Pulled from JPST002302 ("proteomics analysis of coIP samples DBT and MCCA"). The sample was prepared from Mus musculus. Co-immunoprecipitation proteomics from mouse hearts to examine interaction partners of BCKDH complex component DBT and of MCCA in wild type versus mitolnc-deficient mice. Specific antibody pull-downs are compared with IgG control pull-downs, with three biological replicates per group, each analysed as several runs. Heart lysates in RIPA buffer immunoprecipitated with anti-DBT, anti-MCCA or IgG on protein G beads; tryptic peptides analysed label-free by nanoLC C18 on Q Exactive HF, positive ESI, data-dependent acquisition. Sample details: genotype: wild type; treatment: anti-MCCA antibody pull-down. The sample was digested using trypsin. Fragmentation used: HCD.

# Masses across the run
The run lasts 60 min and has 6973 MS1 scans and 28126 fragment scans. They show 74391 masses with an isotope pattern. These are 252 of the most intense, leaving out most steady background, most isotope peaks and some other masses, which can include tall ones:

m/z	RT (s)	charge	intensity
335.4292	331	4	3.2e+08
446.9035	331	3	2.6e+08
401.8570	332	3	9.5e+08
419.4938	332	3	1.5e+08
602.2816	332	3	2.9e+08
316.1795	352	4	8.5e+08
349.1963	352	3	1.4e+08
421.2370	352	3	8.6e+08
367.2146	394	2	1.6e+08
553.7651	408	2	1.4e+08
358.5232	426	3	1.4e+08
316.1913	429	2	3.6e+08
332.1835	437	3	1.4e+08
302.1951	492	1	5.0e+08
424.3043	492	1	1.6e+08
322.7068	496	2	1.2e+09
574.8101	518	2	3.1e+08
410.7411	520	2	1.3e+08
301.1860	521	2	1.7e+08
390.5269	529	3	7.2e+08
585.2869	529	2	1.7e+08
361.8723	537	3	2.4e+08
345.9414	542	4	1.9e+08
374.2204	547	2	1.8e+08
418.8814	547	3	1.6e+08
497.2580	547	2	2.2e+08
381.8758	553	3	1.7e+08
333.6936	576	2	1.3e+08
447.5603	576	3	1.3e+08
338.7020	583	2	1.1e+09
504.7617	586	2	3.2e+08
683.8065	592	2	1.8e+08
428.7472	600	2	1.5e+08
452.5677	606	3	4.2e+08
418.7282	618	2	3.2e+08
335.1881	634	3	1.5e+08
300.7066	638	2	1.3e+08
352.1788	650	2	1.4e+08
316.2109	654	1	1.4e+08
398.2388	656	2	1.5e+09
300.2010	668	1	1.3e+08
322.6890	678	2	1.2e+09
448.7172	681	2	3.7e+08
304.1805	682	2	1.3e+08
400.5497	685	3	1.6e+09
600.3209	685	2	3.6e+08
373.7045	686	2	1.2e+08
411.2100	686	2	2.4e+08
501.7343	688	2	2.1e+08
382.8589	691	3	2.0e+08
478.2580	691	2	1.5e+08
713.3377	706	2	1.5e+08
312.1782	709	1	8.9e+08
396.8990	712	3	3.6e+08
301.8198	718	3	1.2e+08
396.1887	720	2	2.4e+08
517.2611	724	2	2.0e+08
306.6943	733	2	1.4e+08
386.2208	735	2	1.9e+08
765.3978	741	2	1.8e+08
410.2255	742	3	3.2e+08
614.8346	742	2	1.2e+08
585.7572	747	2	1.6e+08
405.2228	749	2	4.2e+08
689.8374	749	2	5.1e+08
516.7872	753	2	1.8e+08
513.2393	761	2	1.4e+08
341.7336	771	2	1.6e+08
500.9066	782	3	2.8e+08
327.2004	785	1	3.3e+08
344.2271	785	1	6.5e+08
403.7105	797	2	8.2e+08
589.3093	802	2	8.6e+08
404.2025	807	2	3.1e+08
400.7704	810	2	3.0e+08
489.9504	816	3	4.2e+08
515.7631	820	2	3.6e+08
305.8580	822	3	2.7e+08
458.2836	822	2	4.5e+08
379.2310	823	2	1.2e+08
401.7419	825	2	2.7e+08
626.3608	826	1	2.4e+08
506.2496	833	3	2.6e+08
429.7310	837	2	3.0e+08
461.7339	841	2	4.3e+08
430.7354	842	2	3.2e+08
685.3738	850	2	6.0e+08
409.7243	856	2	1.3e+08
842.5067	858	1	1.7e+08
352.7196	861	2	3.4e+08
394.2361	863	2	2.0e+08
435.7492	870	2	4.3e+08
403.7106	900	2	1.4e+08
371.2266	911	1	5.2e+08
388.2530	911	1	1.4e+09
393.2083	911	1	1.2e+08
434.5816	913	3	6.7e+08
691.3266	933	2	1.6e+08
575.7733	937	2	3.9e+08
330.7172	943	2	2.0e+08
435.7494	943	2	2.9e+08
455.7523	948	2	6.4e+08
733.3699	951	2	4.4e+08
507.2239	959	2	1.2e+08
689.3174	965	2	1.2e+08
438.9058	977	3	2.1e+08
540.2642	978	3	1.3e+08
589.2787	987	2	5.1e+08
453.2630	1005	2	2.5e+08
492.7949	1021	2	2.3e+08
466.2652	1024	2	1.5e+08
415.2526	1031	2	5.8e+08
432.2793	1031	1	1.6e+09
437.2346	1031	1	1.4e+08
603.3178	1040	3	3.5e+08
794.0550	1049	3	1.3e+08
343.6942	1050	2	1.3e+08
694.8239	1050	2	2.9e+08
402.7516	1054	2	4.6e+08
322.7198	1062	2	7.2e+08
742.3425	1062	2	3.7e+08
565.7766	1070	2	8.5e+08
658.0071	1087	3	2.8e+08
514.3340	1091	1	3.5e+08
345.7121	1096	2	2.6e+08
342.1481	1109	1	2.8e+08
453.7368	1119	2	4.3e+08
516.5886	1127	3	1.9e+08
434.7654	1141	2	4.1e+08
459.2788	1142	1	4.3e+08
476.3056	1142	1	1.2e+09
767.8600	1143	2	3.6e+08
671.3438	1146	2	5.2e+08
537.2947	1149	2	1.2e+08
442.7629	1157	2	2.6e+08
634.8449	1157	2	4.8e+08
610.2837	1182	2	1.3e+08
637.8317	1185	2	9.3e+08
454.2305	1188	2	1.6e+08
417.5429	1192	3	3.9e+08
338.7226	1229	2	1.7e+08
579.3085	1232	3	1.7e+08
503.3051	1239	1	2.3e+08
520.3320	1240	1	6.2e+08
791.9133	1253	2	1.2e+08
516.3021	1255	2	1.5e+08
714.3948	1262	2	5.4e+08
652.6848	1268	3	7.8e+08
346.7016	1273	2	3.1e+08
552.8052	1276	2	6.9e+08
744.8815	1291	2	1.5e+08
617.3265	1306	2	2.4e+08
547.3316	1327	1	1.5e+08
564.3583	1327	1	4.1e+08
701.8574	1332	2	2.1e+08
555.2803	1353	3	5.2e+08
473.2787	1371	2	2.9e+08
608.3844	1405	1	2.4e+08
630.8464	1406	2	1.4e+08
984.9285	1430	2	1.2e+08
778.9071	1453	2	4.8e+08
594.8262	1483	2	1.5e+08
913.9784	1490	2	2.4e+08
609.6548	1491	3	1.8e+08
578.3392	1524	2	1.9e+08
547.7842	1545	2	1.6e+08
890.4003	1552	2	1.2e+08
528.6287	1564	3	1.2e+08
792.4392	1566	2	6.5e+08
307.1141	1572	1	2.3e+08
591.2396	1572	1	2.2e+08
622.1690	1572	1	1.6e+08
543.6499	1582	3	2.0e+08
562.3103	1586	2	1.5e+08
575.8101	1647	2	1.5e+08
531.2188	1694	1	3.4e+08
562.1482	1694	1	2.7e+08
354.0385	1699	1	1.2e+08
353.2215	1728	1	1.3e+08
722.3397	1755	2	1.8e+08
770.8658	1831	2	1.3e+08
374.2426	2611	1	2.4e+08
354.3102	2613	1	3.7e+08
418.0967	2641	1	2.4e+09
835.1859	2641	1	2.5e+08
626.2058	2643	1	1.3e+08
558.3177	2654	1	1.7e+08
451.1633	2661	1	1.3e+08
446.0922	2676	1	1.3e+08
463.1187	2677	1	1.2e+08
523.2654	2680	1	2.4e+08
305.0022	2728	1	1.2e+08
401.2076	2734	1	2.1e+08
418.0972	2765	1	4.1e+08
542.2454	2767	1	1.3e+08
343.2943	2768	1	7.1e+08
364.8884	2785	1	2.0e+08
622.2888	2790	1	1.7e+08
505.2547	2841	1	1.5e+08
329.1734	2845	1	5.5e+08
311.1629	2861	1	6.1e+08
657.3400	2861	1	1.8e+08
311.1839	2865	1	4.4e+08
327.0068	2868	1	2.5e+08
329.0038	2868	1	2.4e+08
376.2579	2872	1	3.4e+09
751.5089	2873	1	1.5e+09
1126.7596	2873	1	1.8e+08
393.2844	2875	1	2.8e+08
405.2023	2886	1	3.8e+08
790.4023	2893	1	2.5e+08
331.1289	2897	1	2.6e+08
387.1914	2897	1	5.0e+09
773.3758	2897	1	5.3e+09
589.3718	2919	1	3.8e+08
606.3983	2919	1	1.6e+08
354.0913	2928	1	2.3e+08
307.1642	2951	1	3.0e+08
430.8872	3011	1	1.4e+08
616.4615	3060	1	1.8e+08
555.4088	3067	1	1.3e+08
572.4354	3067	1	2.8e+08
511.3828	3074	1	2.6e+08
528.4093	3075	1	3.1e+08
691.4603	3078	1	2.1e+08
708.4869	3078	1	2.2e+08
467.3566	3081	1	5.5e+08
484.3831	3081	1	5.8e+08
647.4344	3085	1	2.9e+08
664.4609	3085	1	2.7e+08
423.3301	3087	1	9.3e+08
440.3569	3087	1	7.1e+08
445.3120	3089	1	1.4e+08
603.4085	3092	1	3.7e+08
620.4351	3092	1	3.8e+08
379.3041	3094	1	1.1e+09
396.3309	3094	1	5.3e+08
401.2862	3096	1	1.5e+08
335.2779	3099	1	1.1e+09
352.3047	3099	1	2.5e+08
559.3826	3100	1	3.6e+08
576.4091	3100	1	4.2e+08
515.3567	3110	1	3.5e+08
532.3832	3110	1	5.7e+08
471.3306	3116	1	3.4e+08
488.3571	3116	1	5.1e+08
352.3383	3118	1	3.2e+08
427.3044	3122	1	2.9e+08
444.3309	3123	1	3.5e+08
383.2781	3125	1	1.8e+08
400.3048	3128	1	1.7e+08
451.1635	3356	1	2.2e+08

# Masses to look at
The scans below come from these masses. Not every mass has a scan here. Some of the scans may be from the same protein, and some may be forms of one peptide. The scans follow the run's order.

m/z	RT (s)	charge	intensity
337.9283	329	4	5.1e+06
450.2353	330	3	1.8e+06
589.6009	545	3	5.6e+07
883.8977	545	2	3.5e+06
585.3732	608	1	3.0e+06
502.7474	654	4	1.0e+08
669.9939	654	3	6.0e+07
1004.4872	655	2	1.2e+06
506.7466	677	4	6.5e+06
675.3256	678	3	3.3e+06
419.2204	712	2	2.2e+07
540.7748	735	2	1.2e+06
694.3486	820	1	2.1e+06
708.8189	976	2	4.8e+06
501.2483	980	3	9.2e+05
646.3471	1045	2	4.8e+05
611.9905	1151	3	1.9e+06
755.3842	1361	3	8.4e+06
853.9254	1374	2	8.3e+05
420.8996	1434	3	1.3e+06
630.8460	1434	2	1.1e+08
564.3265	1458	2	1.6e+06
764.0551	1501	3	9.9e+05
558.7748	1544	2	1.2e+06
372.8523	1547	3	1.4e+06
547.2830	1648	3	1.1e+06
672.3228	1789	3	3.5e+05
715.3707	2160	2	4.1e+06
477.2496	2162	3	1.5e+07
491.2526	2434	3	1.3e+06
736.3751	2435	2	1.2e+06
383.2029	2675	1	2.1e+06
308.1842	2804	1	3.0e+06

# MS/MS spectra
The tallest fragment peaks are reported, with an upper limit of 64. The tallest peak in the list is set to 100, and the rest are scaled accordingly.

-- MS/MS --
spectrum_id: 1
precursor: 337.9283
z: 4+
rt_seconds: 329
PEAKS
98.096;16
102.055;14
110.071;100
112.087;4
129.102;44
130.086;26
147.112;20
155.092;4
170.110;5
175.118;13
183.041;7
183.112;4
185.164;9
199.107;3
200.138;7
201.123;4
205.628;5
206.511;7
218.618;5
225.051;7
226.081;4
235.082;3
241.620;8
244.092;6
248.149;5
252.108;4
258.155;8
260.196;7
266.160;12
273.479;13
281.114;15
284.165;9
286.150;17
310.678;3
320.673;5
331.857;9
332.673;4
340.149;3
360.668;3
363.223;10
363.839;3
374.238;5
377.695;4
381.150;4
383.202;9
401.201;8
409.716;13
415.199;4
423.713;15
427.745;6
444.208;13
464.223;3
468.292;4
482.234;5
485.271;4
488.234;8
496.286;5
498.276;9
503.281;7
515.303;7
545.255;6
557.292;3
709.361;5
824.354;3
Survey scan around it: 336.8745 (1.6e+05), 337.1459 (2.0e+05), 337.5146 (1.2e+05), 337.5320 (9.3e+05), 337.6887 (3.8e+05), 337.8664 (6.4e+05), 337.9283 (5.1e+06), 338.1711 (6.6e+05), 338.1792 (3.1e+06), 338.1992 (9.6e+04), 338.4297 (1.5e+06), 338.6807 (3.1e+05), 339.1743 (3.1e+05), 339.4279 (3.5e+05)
Peak assignments: y1 = 147.112; y2 = 260.196; y3 = 374.238; y4 = 503.281; y5^2+ = 320.673; y6^2+ = 377.695; b2 = 266.160; b4 = 482.234; b4^2+ = 241.620; b6 = 709.361; b7^2+ = 423.713; b8^2+ = 488.234; b9^2+ = 545.255; b9^3+ = 363.839; y1-H2O = 129.102; y1-NH3 = 130.086; y4-H2O = 485.271; b2-H2O = 248.149; b4-H2O = 464.223; b7-NH3^2+ = 415.199; int. EN-H2O = 226.081; int. EN = 244.092; int. NH = 252.108; int. NHE = 381.150; int. TDLN = 444.208; imm. E = 102.055; imm. H = 110.071
Best hit: HKTDLNHENLK, probability 99%
Protein: Creatine kinase M-type (Ckm, P07310)

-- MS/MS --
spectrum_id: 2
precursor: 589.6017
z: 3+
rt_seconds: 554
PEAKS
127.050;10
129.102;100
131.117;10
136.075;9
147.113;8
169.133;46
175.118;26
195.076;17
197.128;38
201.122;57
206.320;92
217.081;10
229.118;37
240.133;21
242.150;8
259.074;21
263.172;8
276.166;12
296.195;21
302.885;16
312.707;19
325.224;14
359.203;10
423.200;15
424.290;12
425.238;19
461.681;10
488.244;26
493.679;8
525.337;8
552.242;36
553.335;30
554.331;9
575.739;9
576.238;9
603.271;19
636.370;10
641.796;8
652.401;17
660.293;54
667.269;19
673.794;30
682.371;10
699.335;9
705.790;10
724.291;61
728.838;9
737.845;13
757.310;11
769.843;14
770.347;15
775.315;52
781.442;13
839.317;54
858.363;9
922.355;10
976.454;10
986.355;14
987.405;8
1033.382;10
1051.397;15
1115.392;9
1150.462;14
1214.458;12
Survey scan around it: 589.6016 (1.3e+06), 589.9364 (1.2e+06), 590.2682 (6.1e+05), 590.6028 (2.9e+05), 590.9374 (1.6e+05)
Peak assignments: y1 = 175.118; y2 = 276.166; y3 = 423.200; y4 = 552.242; y5 = 667.269; y6 = 724.291; y7 = 839.317; y8 = 986.355; y8^2+ = 493.679; y9 = 1115.392; y10 = 1214.458; y12^2+ = 705.790; y13^2+ = 769.843; b2 = 229.118; b5 = 553.335; b6 = 652.401; b7 = 781.442; y3-CH4SO = 359.203; y4-CH4SO = 488.244; y5-CH4SO = 603.271; y6-CH4SO = 660.293; y7-CH4SO = 775.315; y8-CH4SO = 922.355; y8-CH4SO^2+ = 461.681; y9-CH4SO = 1051.397; y10-CH4SO = 1150.462; y12-CH4SO^2+ = 673.794; y13-CH4SO^2+ = 737.845; a2 = 201.122; a5 = 525.337; int. PVV = 296.195; int. KPV = 325.224; int. KPVV = 424.290; int. PVVE = 425.238; y13^2+ iso1 = 770.347
Best hit: VEKPVVEM(ox)DGDEM(ox)TR, probability 99%
Protein: Isocitrate dehydrogenase [NADP], mitochondrial (Idh2, P54071)

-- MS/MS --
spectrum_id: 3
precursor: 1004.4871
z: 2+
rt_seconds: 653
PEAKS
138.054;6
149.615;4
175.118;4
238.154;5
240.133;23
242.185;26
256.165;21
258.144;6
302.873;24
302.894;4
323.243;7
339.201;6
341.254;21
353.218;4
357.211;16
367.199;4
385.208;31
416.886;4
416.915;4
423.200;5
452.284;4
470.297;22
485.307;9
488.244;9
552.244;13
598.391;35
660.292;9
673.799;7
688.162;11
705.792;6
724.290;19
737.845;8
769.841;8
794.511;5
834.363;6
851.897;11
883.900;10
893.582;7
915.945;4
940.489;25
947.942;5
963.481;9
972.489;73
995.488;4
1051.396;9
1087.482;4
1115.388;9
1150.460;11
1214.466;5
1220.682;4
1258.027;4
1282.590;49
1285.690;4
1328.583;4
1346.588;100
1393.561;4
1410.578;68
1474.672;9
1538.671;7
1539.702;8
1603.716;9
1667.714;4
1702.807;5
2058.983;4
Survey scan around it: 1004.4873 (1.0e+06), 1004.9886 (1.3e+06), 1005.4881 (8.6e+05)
Against scan 2, this peptide measures about 241.18 Da heavier. The peaks in common include scan 2's y1, y3, y4, y6, y9, y10, y12^2+ and y13^2+. Moved by the same mass: scan 2's b2 to 470.297 (b4 here), b5 to 794.511 (b7 here), b6 to 893.582 (b8 here).
Peak assignments: y1 = 175.118; y3 = 423.200; y4 = 552.244; y6 = 724.290; y9 = 1115.388; y10 = 1214.466; y12 = 1410.578; y12^2+ = 705.792; y13 = 1538.671; y13^2+ = 769.841; y14 = 1667.714; y14^2+ = 834.363; y15^2+ = 883.900; y16^2+ = 947.942; b2 = 242.185; b3 = 341.254; b4 = 470.297; b5 = 598.391; b7 = 794.511; b8 = 893.582; y4-CH4SO = 488.244; y6-CH4SO = 660.292; y9-CH4SO = 1051.396; y10-CH4SO = 1150.460; y12-CH4SO = 1346.588; y12-NH3 = 1393.561; y12-CH4SO^2+ = 673.799; y13-CH4SO = 1474.672; y13-CH4SO^2+ = 737.845; y14-CH4SO = 1603.716; y15-CH4SO^2+ = 851.897; y16-CH4SO^2+ = 915.945; b3-H2O = 323.243; b4-H2O = 452.284; b11-CH4SO = 1220.682; precursor-CH4SO^2+ = 972.489; precursor-H2O^2+ = 995.488; int. KVE-H2O = 339.201; int. KVE = 357.211; int. KVEK = 485.307
Best hit: IKVEKPVVEM(ox)DGDEM(ox)TR, probability 99%
Protein: Isocitrate dehydrogenase [NADP], mitochondrial (Idh2, P54071)

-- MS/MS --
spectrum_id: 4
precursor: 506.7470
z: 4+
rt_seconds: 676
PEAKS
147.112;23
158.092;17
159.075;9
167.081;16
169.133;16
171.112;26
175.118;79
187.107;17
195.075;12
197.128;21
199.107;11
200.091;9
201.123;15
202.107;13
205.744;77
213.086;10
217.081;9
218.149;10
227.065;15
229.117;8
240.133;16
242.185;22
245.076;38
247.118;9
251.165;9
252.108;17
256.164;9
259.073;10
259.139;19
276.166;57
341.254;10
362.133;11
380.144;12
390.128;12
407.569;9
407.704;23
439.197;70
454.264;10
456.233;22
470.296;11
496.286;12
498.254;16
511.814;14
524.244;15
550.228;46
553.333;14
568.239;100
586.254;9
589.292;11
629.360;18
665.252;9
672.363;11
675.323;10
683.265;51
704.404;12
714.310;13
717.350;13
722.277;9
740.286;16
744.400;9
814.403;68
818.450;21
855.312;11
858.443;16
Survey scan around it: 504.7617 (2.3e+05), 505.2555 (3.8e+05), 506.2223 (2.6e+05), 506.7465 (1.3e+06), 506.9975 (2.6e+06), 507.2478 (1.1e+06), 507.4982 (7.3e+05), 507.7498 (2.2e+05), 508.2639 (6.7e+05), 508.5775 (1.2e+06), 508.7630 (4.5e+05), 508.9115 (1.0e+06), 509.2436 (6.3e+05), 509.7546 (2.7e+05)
Compared with scan 3, this peptide measures about 16.00 Da heavier. The peaks in common include that scan's b2, b3, b4 and y1. Moved by the same mass: scan 3's y3 to 439.197, y4 to 568.239, y6 to 740.286.
Peak assignments: y1 = 175.118; y2 = 276.166; y3 = 439.197; y4 = 568.239; y5 = 683.265; y6 = 740.286; y7 = 855.312; b2 = 242.185; b3 = 341.254; b4 = 470.296; b9^2+ = 511.814; y1-NH3 = 158.092; y2-NH3 = 259.139; y4-H2O = 550.228; y5-H2O = 665.252; y6-H2O = 722.277; y6-NH3^2+ = 362.133; precursor^3+ = 675.323; int. PV-CO = 169.133; int. PV = 197.128; int. VE-CO = 201.123; int. DE-CO = 217.081; int. DE-H2O = 227.065; int. VE = 229.117; int. DE = 245.076; int. VEKP = 454.264
Best hit: IKVEKPVVEM(ox)DGDEM(diox)TR, probability 90%
Protein: Isocitrate dehydrogenase [NADP], mitochondrial (Idh2, P54071)

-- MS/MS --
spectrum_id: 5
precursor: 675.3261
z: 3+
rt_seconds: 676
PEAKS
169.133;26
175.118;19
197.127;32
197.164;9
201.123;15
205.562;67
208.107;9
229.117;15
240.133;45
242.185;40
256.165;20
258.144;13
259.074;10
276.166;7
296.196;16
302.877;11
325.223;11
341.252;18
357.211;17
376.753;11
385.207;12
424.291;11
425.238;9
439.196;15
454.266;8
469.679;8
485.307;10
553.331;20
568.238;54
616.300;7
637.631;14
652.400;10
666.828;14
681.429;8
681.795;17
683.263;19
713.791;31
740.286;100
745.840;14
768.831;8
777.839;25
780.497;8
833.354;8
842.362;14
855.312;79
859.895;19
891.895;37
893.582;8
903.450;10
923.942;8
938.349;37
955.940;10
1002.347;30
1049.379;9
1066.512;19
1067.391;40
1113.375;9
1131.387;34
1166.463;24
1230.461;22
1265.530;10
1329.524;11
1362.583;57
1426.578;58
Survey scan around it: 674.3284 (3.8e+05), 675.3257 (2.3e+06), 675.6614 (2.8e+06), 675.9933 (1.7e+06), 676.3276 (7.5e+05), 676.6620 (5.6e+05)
Same neutral mass as scan 4, in a different charge state and at about the same time. Shared peaks include scan 4's b3, y1, y2, y3, y4, y5, y6 and y7.
Peak assignments: y1 = 175.118; y2 = 276.166; y3 = 439.196; y4 = 568.238; y5 = 683.263; y6 = 740.286; y7 = 855.312; y8 = 1002.347; y9 = 1131.387; y10 = 1230.461; y11 = 1329.524; y12 = 1426.578; y12^2+ = 713.791; y13^2+ = 777.839; y14^2+ = 842.362; y15^2+ = 891.895; y16^2+ = 955.940; y16^3+ = 637.631; b2 = 242.185; b3 = 341.252; b8 = 893.582; y8-CH4SO = 938.349; y9-CH4SO = 1067.391; y9-H2O = 1113.375; y10-CH4SO = 1166.463; y11-CH4SO = 1265.530; y12-CH4SO = 1362.583; y12-CH4SO^2+ = 681.795; y13-CH4SO^2+ = 745.840; y13-H2O^2+ = 768.831; y14-H2O^2+ = 833.354; y15-CH4SO^2+ = 859.895; y16-CH4SO^2+ = 923.942; int. PV-CO = 169.133; int. PV = 197.127; int. VE-CO = 201.123; int. VE = 229.117; int. EK-H2O = 240.133; int. EK = 258.144; int. PVV = 296.196; int. KPV = 325.223; int. KVE = 357.211; int. KPVV = 424.291; int. PVVE = 425.238; int. VEKP = 454.266; int. KVEK = 485.307
Best hit: IKVEKPVVEM(ox)DGDEM(diox)TR, probability 90%
Protein: Isocitrate dehydrogenase [NADP], mitochondrial (Idh2, P54071)

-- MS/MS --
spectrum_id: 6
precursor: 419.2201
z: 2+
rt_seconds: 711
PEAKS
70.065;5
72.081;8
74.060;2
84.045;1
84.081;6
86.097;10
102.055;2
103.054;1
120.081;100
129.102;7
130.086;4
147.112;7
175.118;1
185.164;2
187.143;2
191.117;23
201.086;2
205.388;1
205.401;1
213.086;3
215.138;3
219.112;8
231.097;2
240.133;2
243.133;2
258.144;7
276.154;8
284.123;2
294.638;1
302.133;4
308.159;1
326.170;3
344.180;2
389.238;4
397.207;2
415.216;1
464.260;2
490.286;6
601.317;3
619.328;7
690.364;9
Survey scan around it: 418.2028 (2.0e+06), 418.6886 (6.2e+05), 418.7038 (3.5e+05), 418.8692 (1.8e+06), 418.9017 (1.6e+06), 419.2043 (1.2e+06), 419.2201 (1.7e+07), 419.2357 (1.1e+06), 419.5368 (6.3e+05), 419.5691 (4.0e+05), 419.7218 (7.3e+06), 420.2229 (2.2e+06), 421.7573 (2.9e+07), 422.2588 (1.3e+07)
Peak assignments: y1 = 147.112; y2 = 276.154; y3 = 389.238; y4 = 490.286; y5 = 619.328; y6 = 690.364; b2 = 219.112; y1-H2O = 129.102; y1-NH3 = 130.086; y2-H2O = 258.144; y5-H2O = 601.317; a2 = 191.117; int. TL-CO = 187.143; int. AQ(deam) = 201.086; int. Q(deam)T-H2O = 213.086; int. TL = 215.138; int. Q(deam)T = 231.097; int. LE = 243.133; int. AQ(deam)T-H2O = 284.123; int. AQ(deam)T = 302.133; int. Q(deam)TL-H2O = 326.170; int. Q(deam)TL = 344.180; int. AQ(deam)TL = 415.216; imm. T = 74.060; imm. E-H2O = 84.045; imm. K-NH3 = 84.081; imm. L/I = 86.097; imm. E = 102.055; imm. F = 120.081
Best hit: FAQ(deam)TLEK, probability 99%
Protein: Isocitrate dehydrogenase [NADP], mitochondrial (Idh2, P54071)

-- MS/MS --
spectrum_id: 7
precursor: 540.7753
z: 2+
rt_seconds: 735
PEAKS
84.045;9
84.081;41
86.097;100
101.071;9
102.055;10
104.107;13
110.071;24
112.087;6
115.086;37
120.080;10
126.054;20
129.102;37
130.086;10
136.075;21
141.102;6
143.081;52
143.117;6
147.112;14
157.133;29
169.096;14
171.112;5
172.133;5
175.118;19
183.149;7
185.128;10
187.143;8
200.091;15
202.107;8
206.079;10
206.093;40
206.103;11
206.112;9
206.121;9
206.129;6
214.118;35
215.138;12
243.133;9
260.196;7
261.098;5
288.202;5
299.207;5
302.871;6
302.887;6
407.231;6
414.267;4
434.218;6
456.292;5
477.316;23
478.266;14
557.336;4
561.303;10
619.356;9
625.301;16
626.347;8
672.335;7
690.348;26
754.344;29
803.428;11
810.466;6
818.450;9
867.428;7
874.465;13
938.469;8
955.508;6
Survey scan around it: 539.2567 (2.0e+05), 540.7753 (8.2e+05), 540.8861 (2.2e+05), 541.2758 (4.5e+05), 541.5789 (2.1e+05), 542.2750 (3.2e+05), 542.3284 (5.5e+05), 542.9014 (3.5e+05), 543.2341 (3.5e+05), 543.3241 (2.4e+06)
Peak assignments: y1 = 147.112; y2 = 260.196; y3 = 407.231; y4 = 478.266; y5 = 625.301; y6 = 754.344; y7 = 867.428; y7^2+ = 434.218; y8 = 938.469; b2 = 143.081; b3 = 214.118; y1-H2O = 129.102; y1-NH3 = 130.086; y4-CH4SO = 414.267; y5-CH4SO = 561.303; y6-CH4SO = 690.348; y7-CH4SO = 803.428; y8-CH4SO = 874.465; a2 = 115.086; imm. E-H2O = 84.045; imm. K-NH3 = 84.081; imm. L/I = 86.097; imm. E = 102.055
Best hit: AAALEM(ox)AM(ox)IK, probability 99%
Protein: Acyl-Coenzyme A dehydrogenase family, member 12 (Acad12, D3Z7X0)

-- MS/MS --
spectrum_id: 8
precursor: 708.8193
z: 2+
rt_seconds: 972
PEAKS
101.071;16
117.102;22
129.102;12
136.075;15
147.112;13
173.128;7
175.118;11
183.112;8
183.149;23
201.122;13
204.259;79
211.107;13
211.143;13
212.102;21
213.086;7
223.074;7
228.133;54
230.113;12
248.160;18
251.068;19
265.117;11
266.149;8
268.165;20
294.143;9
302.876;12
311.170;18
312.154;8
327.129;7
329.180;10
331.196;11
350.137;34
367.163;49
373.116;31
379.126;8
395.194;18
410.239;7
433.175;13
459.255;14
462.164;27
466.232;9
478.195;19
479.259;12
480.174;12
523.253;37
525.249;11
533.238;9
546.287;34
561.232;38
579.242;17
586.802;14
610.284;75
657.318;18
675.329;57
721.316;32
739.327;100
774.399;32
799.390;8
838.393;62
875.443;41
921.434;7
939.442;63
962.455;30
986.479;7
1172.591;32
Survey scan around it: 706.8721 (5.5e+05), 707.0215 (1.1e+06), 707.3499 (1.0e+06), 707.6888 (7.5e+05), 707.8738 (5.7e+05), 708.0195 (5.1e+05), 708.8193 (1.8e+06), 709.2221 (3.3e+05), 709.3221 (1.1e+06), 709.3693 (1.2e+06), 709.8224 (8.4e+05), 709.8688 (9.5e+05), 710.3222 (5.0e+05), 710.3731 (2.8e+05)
Peak assignments: y1 = 147.112; y2 = 248.160; y3 = 395.194; y4 = 466.232; y5 = 523.253; y6 = 610.284; y7 = 739.327; y8 = 838.393; y9 = 939.442; b2 = 251.068; b3 = 350.137; b4 = 478.195; b5 = 579.242; y1-H2O = 129.102; y3-CH4SO = 331.196; y5-CH4SO = 459.255; y6-CH4SO = 546.287; y7-CH4SO = 675.329; y7-H2O = 721.316; y8-CH4SO = 774.399; y9-CH4SO = 875.443; y9-H2O = 921.434; y10-H2O^2+ = 525.249; b5-H2O = 561.232; a2 = 223.074; int. VQT-H2O = 311.170; int. VQT = 329.180; int. C(triox)VQ = 379.126; int. C(triox)VQT = 480.174; imm. Q = 101.071
Best hit: VC(triox)VQTVESGAM(ox)TK, probability 90%
Protein: Isocitrate dehydrogenase [NADP], mitochondrial (Idh2, P54071)

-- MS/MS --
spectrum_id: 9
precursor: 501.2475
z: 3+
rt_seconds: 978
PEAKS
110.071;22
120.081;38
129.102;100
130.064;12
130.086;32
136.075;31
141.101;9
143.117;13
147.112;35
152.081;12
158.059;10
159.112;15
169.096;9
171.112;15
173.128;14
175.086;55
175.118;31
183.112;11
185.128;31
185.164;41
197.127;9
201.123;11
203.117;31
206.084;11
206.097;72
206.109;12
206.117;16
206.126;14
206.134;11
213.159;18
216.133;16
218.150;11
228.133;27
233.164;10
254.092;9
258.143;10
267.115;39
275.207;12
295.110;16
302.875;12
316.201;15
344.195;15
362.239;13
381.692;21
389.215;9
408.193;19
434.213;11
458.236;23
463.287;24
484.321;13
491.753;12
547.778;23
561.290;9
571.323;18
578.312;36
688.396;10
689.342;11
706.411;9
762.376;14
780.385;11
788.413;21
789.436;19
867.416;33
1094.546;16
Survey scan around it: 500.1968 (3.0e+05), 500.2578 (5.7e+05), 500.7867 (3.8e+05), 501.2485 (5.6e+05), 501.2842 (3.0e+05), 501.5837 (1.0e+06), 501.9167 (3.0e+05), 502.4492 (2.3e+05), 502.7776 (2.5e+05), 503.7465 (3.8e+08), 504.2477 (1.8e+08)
Peak assignments: y1 = 147.112; y2 = 275.207; y3 = 362.239; y4 = 463.287; y5 = 578.312; y6 = 780.385; y7 = 867.416; y7^2+ = 434.213; y10 = 1094.546; y10^2+ = 547.778; b2 = 295.110; b3 = 408.193; y1-H2O = 129.102; y1-NH3 = 130.086; y5-NH3 = 561.290; y6-H2O = 762.376; y6-H2O^2+ = 381.692; b3-CH4SO = 344.195; b5-CH4SO = 458.236; b6-CH4SO = 571.323; a2 = 267.115; int. IGG = 228.133; int. GLS = 258.143; imm. F = 120.081
Best hit: M(ox)FIGGLSW(ox)DTSKK, probability 90%
Protein: Heterogeneous nuclear ribonucleoprotein D-like (Hnrnpdl, Q9Z130)

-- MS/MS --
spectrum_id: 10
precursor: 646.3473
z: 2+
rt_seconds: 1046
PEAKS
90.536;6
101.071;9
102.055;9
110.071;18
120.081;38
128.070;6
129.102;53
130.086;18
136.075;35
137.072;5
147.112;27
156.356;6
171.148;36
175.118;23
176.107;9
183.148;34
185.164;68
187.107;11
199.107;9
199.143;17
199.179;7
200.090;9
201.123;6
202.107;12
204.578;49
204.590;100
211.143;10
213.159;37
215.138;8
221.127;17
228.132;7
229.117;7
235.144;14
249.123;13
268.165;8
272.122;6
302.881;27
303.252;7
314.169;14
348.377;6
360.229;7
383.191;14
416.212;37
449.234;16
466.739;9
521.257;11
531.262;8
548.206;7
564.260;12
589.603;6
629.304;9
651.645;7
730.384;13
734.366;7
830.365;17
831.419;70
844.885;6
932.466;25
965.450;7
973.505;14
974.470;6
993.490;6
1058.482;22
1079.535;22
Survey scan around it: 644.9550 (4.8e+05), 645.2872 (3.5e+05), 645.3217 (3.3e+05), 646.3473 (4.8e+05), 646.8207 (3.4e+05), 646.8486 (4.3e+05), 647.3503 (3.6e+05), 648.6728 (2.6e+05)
Peak assignments: y1 = 147.112; y5 = 449.234; y6 = 564.260; y7 = 734.366; y8 = 831.419; y8^2+ = 416.212; y9 = 932.466; y9^2+ = 466.739; y10 = 1079.535; b2 = 213.159; b3 = 360.229; y1-H2O = 129.102; y1-NH3 = 130.086; y2-NH3 = 201.123; y10-H2O^2+ = 531.262; a2 = 185.164; int. PK(ac)D = 383.191; imm. F = 120.081
Best hit: LVFTPK(ac)DGSSAK, probability 90%
Protein: Isocitrate dehydrogenase [NADP], mitochondrial (Idh2, P54071)

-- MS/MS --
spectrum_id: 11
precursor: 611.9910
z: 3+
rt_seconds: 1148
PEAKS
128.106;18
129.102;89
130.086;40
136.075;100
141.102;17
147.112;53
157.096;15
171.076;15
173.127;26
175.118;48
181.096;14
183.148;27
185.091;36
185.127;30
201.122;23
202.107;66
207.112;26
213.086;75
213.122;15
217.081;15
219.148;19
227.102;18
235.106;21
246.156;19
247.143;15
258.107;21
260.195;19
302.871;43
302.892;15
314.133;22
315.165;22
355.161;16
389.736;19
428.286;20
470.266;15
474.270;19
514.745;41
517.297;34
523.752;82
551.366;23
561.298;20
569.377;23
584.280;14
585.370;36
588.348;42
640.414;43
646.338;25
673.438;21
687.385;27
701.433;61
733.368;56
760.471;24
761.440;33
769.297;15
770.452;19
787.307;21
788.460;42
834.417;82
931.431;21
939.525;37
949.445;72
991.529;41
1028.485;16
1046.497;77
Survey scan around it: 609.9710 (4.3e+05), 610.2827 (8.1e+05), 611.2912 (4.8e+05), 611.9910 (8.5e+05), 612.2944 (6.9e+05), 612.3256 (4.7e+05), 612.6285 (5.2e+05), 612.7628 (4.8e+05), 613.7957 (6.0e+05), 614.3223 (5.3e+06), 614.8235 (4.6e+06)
Peak assignments: y1 = 147.112; y2 = 260.195; y4 = 517.297; y5 = 646.338; y6 = 733.368; y7 = 834.417; y8 = 949.445; y9 = 1046.497; y9^2+ = 523.752; b6 = 588.348; b7 = 701.433; b8 = 788.460; y1-H2O = 129.102; y1-NH3 = 130.086; y8-H2O = 931.431; y9-H2O = 1028.485; y9-H2O^2+ = 514.745; b8-H2O = 770.452; a7 = 673.438; a8 = 760.471; int. PDT = 314.133; int. GGLS = 315.165
Best hit: KVFVGGLSPDTSEEQIK, probability 99%
Protein: Heterogeneous nuclear ribonucleoprotein D-like (Hnrnpdl, Q9Z130)

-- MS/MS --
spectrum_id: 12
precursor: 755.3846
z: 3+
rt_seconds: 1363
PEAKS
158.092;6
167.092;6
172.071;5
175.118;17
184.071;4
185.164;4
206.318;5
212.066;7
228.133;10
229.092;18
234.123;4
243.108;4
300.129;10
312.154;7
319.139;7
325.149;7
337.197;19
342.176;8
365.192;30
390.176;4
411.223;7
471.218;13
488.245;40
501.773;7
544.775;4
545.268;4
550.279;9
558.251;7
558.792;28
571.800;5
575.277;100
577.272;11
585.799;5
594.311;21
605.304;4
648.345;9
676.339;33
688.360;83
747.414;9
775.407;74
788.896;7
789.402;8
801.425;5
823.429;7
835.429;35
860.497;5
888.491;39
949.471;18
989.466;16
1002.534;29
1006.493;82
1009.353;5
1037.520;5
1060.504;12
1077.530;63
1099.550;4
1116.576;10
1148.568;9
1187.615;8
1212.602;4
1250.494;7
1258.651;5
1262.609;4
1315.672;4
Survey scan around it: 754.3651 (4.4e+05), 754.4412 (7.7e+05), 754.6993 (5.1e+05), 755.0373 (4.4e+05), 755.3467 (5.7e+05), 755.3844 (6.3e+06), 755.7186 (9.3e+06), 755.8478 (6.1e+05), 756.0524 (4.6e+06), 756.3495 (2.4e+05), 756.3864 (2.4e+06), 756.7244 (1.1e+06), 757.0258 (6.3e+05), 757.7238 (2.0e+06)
Peak assignments: y1 = 175.118; y4 = 488.245; y5 = 575.277; y6 = 688.360; y7 = 835.429; y8 = 949.471; y9 = 1006.493; y10 = 1077.530; y11 = 1148.568; y12 = 1262.609; b3 = 228.133; b4 = 365.192; b6 = 577.272; b7 = 676.339; b8 = 775.407; b9 = 888.491; b10 = 1002.534; b10^2+ = 501.773; b11 = 1116.576; b11^2+ = 558.792; b12 = 1187.615; b12^2+ = 594.311; b13 = 1258.651; b14 = 1315.672; b16^2+ = 788.896; y1-NH3 = 158.092; y4-NH3 = 471.218; y5-NH3 = 558.251; y9-NH3 = 989.466; y10-NH3 = 1060.504; b11-NH3 = 1099.550; b11-NH3^2+ = 550.279; b12-NH3^2+ = 585.799; a4 = 337.197; a7 = 648.345; a8 = 747.414; a9 = 860.497; int. GN = 172.071; int. NN = 229.092; int. AGN = 243.108; int. NNA = 300.129; int. PDV = 312.154; int. GNF = 319.139; int. INN = 342.176; int. AGNF = 390.176; int. PDVV = 411.223; b16^2+ iso1 = 789.402
Best hit: VAGHPDVVINNAAGNFISPSER, probability 99%
Protein: 2,4-dienoyl-CoA reductase [(3E)-enoyl-CoA-producing], mitochondrial (Decr1, Q9CQ62)

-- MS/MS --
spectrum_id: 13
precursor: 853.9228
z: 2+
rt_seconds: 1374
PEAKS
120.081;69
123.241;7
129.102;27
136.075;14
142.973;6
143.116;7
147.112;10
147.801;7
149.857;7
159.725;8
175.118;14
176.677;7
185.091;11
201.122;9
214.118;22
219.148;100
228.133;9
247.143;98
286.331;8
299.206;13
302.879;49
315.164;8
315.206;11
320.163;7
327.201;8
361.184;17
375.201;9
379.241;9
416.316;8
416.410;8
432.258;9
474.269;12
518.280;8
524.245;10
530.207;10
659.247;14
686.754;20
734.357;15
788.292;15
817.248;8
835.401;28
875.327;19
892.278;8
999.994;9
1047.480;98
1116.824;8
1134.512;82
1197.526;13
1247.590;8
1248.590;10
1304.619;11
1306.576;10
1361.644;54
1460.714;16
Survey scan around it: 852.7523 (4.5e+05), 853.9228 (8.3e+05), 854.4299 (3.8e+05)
Peak assignments: y1 = 147.112; y4 = 518.280; y6 = 734.357; y7 = 835.401; y9 = 1047.480; y9^2+ = 524.245; y10 = 1134.512; y11 = 1247.590; y12 = 1304.619; y13 = 1361.644; y14 = 1460.714; b2 = 247.143; y1-H2O = 129.102; a2 = 219.148; int. SP = 185.091; int. LS = 201.122; int. VGG = 214.118; int. GGL = 228.133; int. GGLS = 315.164; int. VGGL = 327.201; int. FVGG = 361.184; int. PDTSE = 530.207; int. PDTSEE = 659.247; imm. F = 120.081; y11 iso1 = 1248.590
Best hit: VFVGGLSPDTSEEQ(deam)IK, probability 95%
Protein: Heterogeneous nuclear ribonucleoprotein D-like (Hnrnpdl, Q9Z130)

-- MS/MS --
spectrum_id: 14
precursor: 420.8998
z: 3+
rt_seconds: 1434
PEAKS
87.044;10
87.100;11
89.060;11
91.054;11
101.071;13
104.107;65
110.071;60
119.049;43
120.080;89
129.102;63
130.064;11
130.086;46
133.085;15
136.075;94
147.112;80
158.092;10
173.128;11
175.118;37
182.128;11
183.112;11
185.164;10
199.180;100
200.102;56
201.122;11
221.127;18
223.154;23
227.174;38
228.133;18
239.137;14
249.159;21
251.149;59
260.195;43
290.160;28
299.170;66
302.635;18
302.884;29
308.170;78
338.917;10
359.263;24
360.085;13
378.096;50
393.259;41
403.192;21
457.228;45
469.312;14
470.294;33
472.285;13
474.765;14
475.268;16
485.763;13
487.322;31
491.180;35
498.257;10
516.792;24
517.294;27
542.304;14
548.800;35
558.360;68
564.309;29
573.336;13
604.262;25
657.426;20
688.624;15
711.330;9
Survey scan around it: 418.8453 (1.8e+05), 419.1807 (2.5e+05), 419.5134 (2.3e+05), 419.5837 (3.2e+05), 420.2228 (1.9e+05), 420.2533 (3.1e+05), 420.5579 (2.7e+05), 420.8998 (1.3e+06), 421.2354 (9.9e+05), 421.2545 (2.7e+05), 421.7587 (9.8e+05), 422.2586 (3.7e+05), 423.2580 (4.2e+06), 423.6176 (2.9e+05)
Peak assignments: y1 = 147.112; y2 = 260.195; y3 = 359.263; y4 = 487.322; y5 = 558.360; y6 = 657.426; b2 = 227.174; b4 = 457.228; b5 = 604.262; y1-H2O = 129.102; y1-NH3 = 130.086; y4-H2O = 469.312; y4-NH3 = 470.294; a2 = 199.180; int. VAQ = 299.170; int. DDM(ox) = 378.096; int. IDDM(ox) = 491.180; imm. Q = 101.071
Best hit: LIDDM(ox)VAQVLK, probability 99%
Protein: Isocitrate dehydrogenase [NADP], mitochondrial (Idh2, P54071)

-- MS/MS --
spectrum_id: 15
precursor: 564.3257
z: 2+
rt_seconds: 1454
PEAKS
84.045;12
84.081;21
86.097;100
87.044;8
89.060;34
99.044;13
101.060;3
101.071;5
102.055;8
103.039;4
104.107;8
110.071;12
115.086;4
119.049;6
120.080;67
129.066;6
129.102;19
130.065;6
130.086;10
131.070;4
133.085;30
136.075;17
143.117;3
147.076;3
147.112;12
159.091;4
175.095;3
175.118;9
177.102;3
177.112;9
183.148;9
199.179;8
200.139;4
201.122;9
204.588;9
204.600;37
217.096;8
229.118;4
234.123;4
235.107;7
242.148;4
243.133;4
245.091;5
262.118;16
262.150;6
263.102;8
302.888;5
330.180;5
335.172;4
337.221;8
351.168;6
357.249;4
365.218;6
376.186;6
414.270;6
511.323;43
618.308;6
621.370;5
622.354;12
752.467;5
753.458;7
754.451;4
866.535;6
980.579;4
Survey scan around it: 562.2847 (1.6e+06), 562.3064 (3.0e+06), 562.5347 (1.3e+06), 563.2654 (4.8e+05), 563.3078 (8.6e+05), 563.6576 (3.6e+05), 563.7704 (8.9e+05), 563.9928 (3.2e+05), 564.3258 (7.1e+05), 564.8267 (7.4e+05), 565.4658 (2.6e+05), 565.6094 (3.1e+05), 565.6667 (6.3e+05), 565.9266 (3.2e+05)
Peak assignments: y1 = 147.112; y3 = 357.249; y4 = 414.270; y5 = 511.323; y7 = 752.467; y9 = 980.579; b2 = 263.102; b3 = 376.186; y1-H2O = 129.102; y1-NH3 = 130.086; y6-NH3 = 622.354; b2-H2O = 245.091; a2 = 235.107; int. PGPI = 365.218; imm. Q-NH3 = 84.045; imm. K-NH3 = 84.081; imm. L/I = 86.097; imm. Q = 101.071; imm. F = 120.080
Best hit: FN(deam)IIQPGPIK, probability 30%
Protein: 2,4-dienoyl-CoA reductase [(3E)-enoyl-CoA-producing], mitochondrial (Decr1, Q9CQ62), if the peptide is right

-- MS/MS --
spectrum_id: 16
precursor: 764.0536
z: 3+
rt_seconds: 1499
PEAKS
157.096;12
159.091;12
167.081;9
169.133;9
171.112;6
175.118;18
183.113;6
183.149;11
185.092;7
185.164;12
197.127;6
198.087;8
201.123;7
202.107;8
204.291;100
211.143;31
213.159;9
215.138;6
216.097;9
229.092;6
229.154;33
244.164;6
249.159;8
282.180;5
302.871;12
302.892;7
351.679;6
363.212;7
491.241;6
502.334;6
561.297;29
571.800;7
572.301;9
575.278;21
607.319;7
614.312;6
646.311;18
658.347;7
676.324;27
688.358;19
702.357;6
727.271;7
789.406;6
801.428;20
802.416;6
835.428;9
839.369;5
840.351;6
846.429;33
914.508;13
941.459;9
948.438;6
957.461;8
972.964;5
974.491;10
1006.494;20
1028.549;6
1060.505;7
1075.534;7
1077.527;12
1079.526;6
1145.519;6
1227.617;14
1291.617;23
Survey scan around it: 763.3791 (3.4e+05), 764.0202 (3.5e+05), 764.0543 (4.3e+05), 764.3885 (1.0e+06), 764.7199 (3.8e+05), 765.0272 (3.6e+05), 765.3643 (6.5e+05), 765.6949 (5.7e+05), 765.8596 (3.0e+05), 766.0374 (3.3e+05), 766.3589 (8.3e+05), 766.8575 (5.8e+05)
Relative to scan 12, the neutral mass is about 26.01 Da heavier. The peaks in common include that scan's y1, y5, y6, y7, y9 and y10. Shifted by that mass, divided by the ion's charge: scan 12's b7 to 702.357, b8 to 801.428, b9 to 914.508, b10 to 1028.549, b11^2+ to 571.800.
Peak assignments: y1 = 175.118; y5 = 575.278; y6 = 688.358; y7 = 835.428; y9 = 1006.494; y10 = 1077.527; b2 = 197.127; b7 = 702.357; b7^2+ = 351.679; b8 = 801.428; b9 = 914.508; b10 = 1028.549; b11^2+ = 571.800; b12^2+ = 607.319; y10-NH3 = 1060.505; a2 = 169.133; b11^2+ iso1 = 572.301
Best hit: (+26)-VAGHPDVVINNAAGNFISPSER, probability 55%
Protein: 2,4-dienoyl-CoA reductase [(3E)-enoyl-CoA-producing], mitochondrial (Decr1, Q9CQ62), if the peptide is right

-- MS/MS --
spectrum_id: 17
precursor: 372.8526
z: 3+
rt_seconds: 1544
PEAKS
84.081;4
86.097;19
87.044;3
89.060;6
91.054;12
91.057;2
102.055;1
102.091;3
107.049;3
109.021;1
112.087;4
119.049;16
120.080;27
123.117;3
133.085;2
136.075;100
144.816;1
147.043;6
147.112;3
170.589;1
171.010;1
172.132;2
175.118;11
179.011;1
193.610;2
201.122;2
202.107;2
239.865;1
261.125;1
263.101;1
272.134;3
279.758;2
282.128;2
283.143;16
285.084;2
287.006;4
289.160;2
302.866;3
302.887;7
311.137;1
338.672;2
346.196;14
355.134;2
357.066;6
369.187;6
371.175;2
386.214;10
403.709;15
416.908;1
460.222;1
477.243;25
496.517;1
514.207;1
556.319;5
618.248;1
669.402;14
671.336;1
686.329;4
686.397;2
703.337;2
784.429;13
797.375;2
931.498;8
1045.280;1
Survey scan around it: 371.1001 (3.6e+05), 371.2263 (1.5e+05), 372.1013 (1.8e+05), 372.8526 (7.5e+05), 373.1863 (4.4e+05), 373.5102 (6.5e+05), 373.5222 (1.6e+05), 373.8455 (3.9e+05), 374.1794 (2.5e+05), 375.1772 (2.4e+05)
Peak assignments: y1 = 175.118; y2 = 289.160; y3 = 386.214; y3^2+ = 193.610; y5 = 556.319; y6 = 669.402; y7^2+ = 403.709; y8^2+ = 477.243; b2 = 311.137; b5 = 618.248; y2-NH3 = 272.134; y3-NH3 = 369.187; a2 = 283.143; int. FD(na) = 285.084; imm. L/I = 86.097; imm. R-NH3 = 112.087; imm. F = 120.080; imm. Y = 136.075
Best hit: YFDLGLPNR plus a sodium ion in place of a proton (+21.982 Da), site not determined, probability 90%
Protein: Isocitrate dehydrogenase [NADP], mitochondrial (Idh2, P54071)

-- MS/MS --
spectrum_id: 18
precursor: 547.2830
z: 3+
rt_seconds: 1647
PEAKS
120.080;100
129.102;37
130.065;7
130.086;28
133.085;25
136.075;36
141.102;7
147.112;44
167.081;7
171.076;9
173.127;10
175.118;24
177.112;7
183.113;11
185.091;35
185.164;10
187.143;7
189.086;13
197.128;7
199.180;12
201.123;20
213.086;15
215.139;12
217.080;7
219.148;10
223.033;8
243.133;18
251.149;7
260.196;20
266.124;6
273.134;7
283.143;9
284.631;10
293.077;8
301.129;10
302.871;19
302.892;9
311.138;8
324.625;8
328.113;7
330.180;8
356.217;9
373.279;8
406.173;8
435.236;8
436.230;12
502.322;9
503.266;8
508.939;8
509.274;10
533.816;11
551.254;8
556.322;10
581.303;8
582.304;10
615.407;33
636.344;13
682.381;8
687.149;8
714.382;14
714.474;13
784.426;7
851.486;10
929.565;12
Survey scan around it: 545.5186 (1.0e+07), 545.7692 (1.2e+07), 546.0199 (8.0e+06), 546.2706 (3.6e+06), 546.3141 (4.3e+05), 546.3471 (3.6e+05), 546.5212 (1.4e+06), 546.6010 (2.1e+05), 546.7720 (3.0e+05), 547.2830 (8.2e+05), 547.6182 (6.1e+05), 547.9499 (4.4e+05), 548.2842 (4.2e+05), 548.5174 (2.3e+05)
Peak assignments: y1 = 147.112; y2 = 260.196; y3 = 373.279; y3^2+ = 187.143; y4 = 502.322; y5 = 615.407; y6 = 714.474; y8 = 929.565; y9^2+ = 533.816; y12^2+ = 714.382; y13^3+ = 508.939; b2 = 213.086; b3 = 328.113; y1-H2O = 129.102; y1-NH3 = 130.086; y12-CH4SO^2+ = 682.381; a2 = 185.091; int. LEL = 356.217; y13^3+ iso1 = 509.274
Best hit: DPDM(ox)VHNTVLELIK, probability 99%
Protein: 2,4-dienoyl-CoA reductase [(3E)-enoyl-CoA-producing], mitochondrial (Decr1, Q9CQ62)

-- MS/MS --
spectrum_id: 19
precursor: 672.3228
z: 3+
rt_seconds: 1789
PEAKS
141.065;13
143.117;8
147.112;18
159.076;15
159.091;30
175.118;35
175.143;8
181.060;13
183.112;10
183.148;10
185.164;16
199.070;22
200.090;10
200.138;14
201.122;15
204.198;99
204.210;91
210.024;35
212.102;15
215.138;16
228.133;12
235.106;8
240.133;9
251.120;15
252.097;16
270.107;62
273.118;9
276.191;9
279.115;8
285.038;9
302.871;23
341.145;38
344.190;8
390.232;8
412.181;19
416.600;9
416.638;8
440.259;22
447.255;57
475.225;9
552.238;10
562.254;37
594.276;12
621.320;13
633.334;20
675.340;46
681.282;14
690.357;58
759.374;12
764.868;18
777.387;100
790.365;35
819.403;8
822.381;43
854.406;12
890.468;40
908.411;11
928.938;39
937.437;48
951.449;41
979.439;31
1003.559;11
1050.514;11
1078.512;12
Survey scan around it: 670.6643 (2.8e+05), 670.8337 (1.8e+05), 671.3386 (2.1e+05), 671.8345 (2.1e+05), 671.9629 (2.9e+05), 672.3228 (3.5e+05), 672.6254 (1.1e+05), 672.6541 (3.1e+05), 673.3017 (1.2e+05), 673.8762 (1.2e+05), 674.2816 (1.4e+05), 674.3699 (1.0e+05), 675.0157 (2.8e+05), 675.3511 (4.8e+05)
Peak assignments: y1 = 175.118; y4 = 475.225; y5 = 562.254; y6 = 675.340; y7 = 790.365; y8 = 937.437; y16^2+ = 822.381; y19^2+ = 928.938; b2 = 159.076; b4 = 273.118; b8 = 681.282; b11 = 908.411; b12 = 979.439; b13 = 1078.512; b2-H2O = 141.065; a12 = 951.449; a13 = 1050.514; int. AVG = 228.133
Best hit: GTGGVDTAAVGAVFDISNADR and a sodium ion in place of a proton (+21.982 Da), position not fixed by the fragments, probability 90%
Protein: Creatine kinase M-type (Ckm, P07310)

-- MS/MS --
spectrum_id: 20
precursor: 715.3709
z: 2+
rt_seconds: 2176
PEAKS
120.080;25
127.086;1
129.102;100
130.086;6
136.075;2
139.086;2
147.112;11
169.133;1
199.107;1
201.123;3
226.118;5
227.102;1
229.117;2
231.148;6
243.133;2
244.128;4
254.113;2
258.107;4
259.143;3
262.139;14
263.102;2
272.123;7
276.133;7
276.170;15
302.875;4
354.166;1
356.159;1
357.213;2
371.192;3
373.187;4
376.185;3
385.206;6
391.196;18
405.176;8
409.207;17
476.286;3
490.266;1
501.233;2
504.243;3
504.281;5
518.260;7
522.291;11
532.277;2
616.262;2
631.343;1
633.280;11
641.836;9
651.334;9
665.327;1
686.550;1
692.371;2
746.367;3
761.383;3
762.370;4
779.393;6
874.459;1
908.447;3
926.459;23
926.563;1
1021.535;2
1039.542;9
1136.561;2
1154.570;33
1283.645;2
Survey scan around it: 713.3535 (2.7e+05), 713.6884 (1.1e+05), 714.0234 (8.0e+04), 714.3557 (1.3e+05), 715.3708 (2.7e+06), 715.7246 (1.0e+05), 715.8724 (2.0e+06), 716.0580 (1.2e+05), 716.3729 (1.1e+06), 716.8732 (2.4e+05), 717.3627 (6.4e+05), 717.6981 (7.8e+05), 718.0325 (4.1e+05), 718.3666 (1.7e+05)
Peak assignments: y1 = 147.112; y2 = 262.139; y3 = 409.207; y4 = 522.291; y5 = 651.334; y6 = 779.393; y7 = 926.459; y8 = 1039.542; y9 = 1154.570; y10^2+ = 641.836; b2 = 276.170; b3 = 391.196; b4 = 504.281; b7 = 908.447; b8 = 1021.535; y1-H2O = 129.102; y1-NH3 = 130.086; y2-H2O = 244.128; y9-H2O = 1136.561; b2-NH3 = 259.143; b3-H2O = 373.187; a4 = 476.286; int. DI-CO = 201.123; int. DI = 229.117; int. EI = 243.133; int. QE = 258.107; int. FD = 263.102; int. FQ = 276.133; int. KDI = 357.213; int. QEI = 371.192; int. DIF = 376.185; int. FQE = 405.176; int. DIFQ = 504.243; int. IFQE = 518.260; imm. F = 120.080
Best hit: FKDIFQEIFDK, probability 99%
Protein: Isocitrate dehydrogenase [NADP], mitochondrial (Idh2, P54071)

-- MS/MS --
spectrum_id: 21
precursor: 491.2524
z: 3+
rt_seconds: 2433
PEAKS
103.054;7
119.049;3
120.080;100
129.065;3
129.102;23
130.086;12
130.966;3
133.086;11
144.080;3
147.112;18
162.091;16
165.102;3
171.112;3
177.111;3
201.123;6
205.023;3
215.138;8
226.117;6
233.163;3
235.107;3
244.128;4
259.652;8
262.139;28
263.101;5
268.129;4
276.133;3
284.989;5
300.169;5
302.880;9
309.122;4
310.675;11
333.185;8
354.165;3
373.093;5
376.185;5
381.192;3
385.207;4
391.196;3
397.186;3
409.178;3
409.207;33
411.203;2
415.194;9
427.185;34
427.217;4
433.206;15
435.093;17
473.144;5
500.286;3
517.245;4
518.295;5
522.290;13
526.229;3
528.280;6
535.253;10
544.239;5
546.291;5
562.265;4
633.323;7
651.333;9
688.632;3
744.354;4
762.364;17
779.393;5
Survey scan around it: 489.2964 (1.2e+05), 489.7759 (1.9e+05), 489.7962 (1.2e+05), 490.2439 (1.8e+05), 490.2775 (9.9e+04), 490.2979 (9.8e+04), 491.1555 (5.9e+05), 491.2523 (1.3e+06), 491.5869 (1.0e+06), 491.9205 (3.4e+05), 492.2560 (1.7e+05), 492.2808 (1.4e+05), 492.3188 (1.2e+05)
Relative to scan 20, this peptide measures about 42.01 Da heavier. The peaks in common include that scan's y1, y2, y3, y4, y5 and y6. Moved by the same mass: that scan's b3 to 433.206, b4 to 546.291.
Peak assignments: y1 = 147.112; y2 = 262.139; y3 = 409.207; y4 = 522.290; y5 = 651.333; y6 = 779.393; b3 = 433.206; b4 = 546.291; y1-H2O = 129.102; y1-NH3 = 130.086; y2-H2O = 244.128; y3-H2O = 391.196; y5-H2O = 633.323; y6-NH3 = 762.364; y6-H2O^2+ = 381.192; b2-H2O = 300.169; b3-H2O = 415.194; b4-H2O = 528.280; a1 = 162.091; a4 = 518.295; int. FD-CO = 235.107; int. FD = 263.101; int. FQ = 276.133; int. DIF = 376.185; imm. F = 120.080
Best hit: (ac)-FKDIFQEIFDK, probability 85%
Protein: Isocitrate dehydrogenase [NADP], mitochondrial (Idh2, P54071)

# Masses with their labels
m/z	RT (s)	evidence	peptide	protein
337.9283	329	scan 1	HKTDLNHENLK	Ckm
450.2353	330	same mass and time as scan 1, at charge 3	HKTDLNHENLK	Ckm
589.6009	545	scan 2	VEKPVVEM(ox)DGDEM(ox)TR	Idh2
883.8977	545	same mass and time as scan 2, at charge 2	VEKPVVEM(ox)DGDEM(ox)TR	Idh2
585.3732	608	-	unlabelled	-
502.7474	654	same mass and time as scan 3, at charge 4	IKVEKPVVEM(ox)DGDEM(ox)TR	Idh2
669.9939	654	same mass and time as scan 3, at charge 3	IKVEKPVVEM(ox)DGDEM(ox)TR	Idh2
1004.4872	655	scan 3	IKVEKPVVEM(ox)DGDEM(ox)TR	Idh2
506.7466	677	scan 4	IKVEKPVVEM(ox)DGDEM(diox)TR	Idh2
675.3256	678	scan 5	IKVEKPVVEM(ox)DGDEM(diox)TR	Idh2
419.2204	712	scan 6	FAQ(deam)TLEK	Idh2
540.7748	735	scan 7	AAALEM(ox)AM(ox)IK	Acad12
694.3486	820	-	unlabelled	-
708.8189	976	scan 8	VC(triox)VQTVESGAM(ox)TK	Idh2
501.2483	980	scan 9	M(ox)FIGGLSW(ox)DTSKK	Hnrnpdl
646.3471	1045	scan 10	LVFTPK(ac)DGSSAK	Idh2
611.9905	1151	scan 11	KVFVGGLSPDTSEEQIK	Hnrnpdl
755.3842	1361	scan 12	VAGHPDVVINNAAGNFISPSER	Decr1
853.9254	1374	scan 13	VFVGGLSPDTSEEQ(deam)IK	Hnrnpdl
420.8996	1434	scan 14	LIDDM(ox)VAQVLK	Idh2
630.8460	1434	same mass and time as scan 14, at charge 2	LIDDM(ox)VAQVLK	Idh2
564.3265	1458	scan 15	FN(deam)IIQPGPIK (only a guess)	Decr1, if the peptide is right
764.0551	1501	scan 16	(+26)-VAGHPDVVINNAAGNFISPSER (uncertain)	Decr1, if the peptide is right
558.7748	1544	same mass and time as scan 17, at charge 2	YFDLGLPNR and a sodium ion in place of a proton (+21.982 Da), position not fixed by the fragments	Idh2
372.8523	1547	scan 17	YFDLGLPNR plus a sodium ion in place of a proton (+21.982 Da), site not determined	Idh2
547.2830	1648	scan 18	DPDM(ox)VHNTVLELIK	Decr1
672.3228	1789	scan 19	GTGGVDTAAVGAVFDISNADR, carrying a sodium ion in place of a proton (+21.982 Da) at an undetermined site	Ckm
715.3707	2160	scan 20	FKDIFQEIFDK	Idh2
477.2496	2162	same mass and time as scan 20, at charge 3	FKDIFQEIFDK	Idh2
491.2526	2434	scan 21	(ac)-FKDIFQEIFDK	Idh2
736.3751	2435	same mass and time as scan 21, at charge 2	(ac)-FKDIFQEIFDK	Idh2
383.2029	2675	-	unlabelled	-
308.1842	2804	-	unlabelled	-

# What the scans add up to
- Scans 1 and 19: 2 peptides of Creatine kinase M-type (Ckm, P07310). These scans cover residues 106-116 and 321-341 of its 381 residues.
- Scans 2, 3, 4, 5, 6, 8, 10, 14, 17, 20 and 21: 8 peptides of Isocitrate dehydrogenase [NADP], mitochondrial (Idh2, P54071). These scans cover residues 44-60, 81-89, 194-205, 262-272, 289-299 and 394-413 of its 452 residues.
- Scans 9, 11 and 13: 3 peptides of Heterogeneous nuclear ribonucleoprotein D-like (Hnrnpdl, Q9Z130). These scans cover residues 31-43 and 115-131 of its 301 residues.
- Scans 12 and 18: 2 peptides of 2,4-dienoyl-CoA reductase [(3E)-enoyl-CoA-producing], mitochondrial (Decr1, Q9CQ62). These scans cover residues 120-155 of its 335 residues. Scans 15 and 16 may belong here too.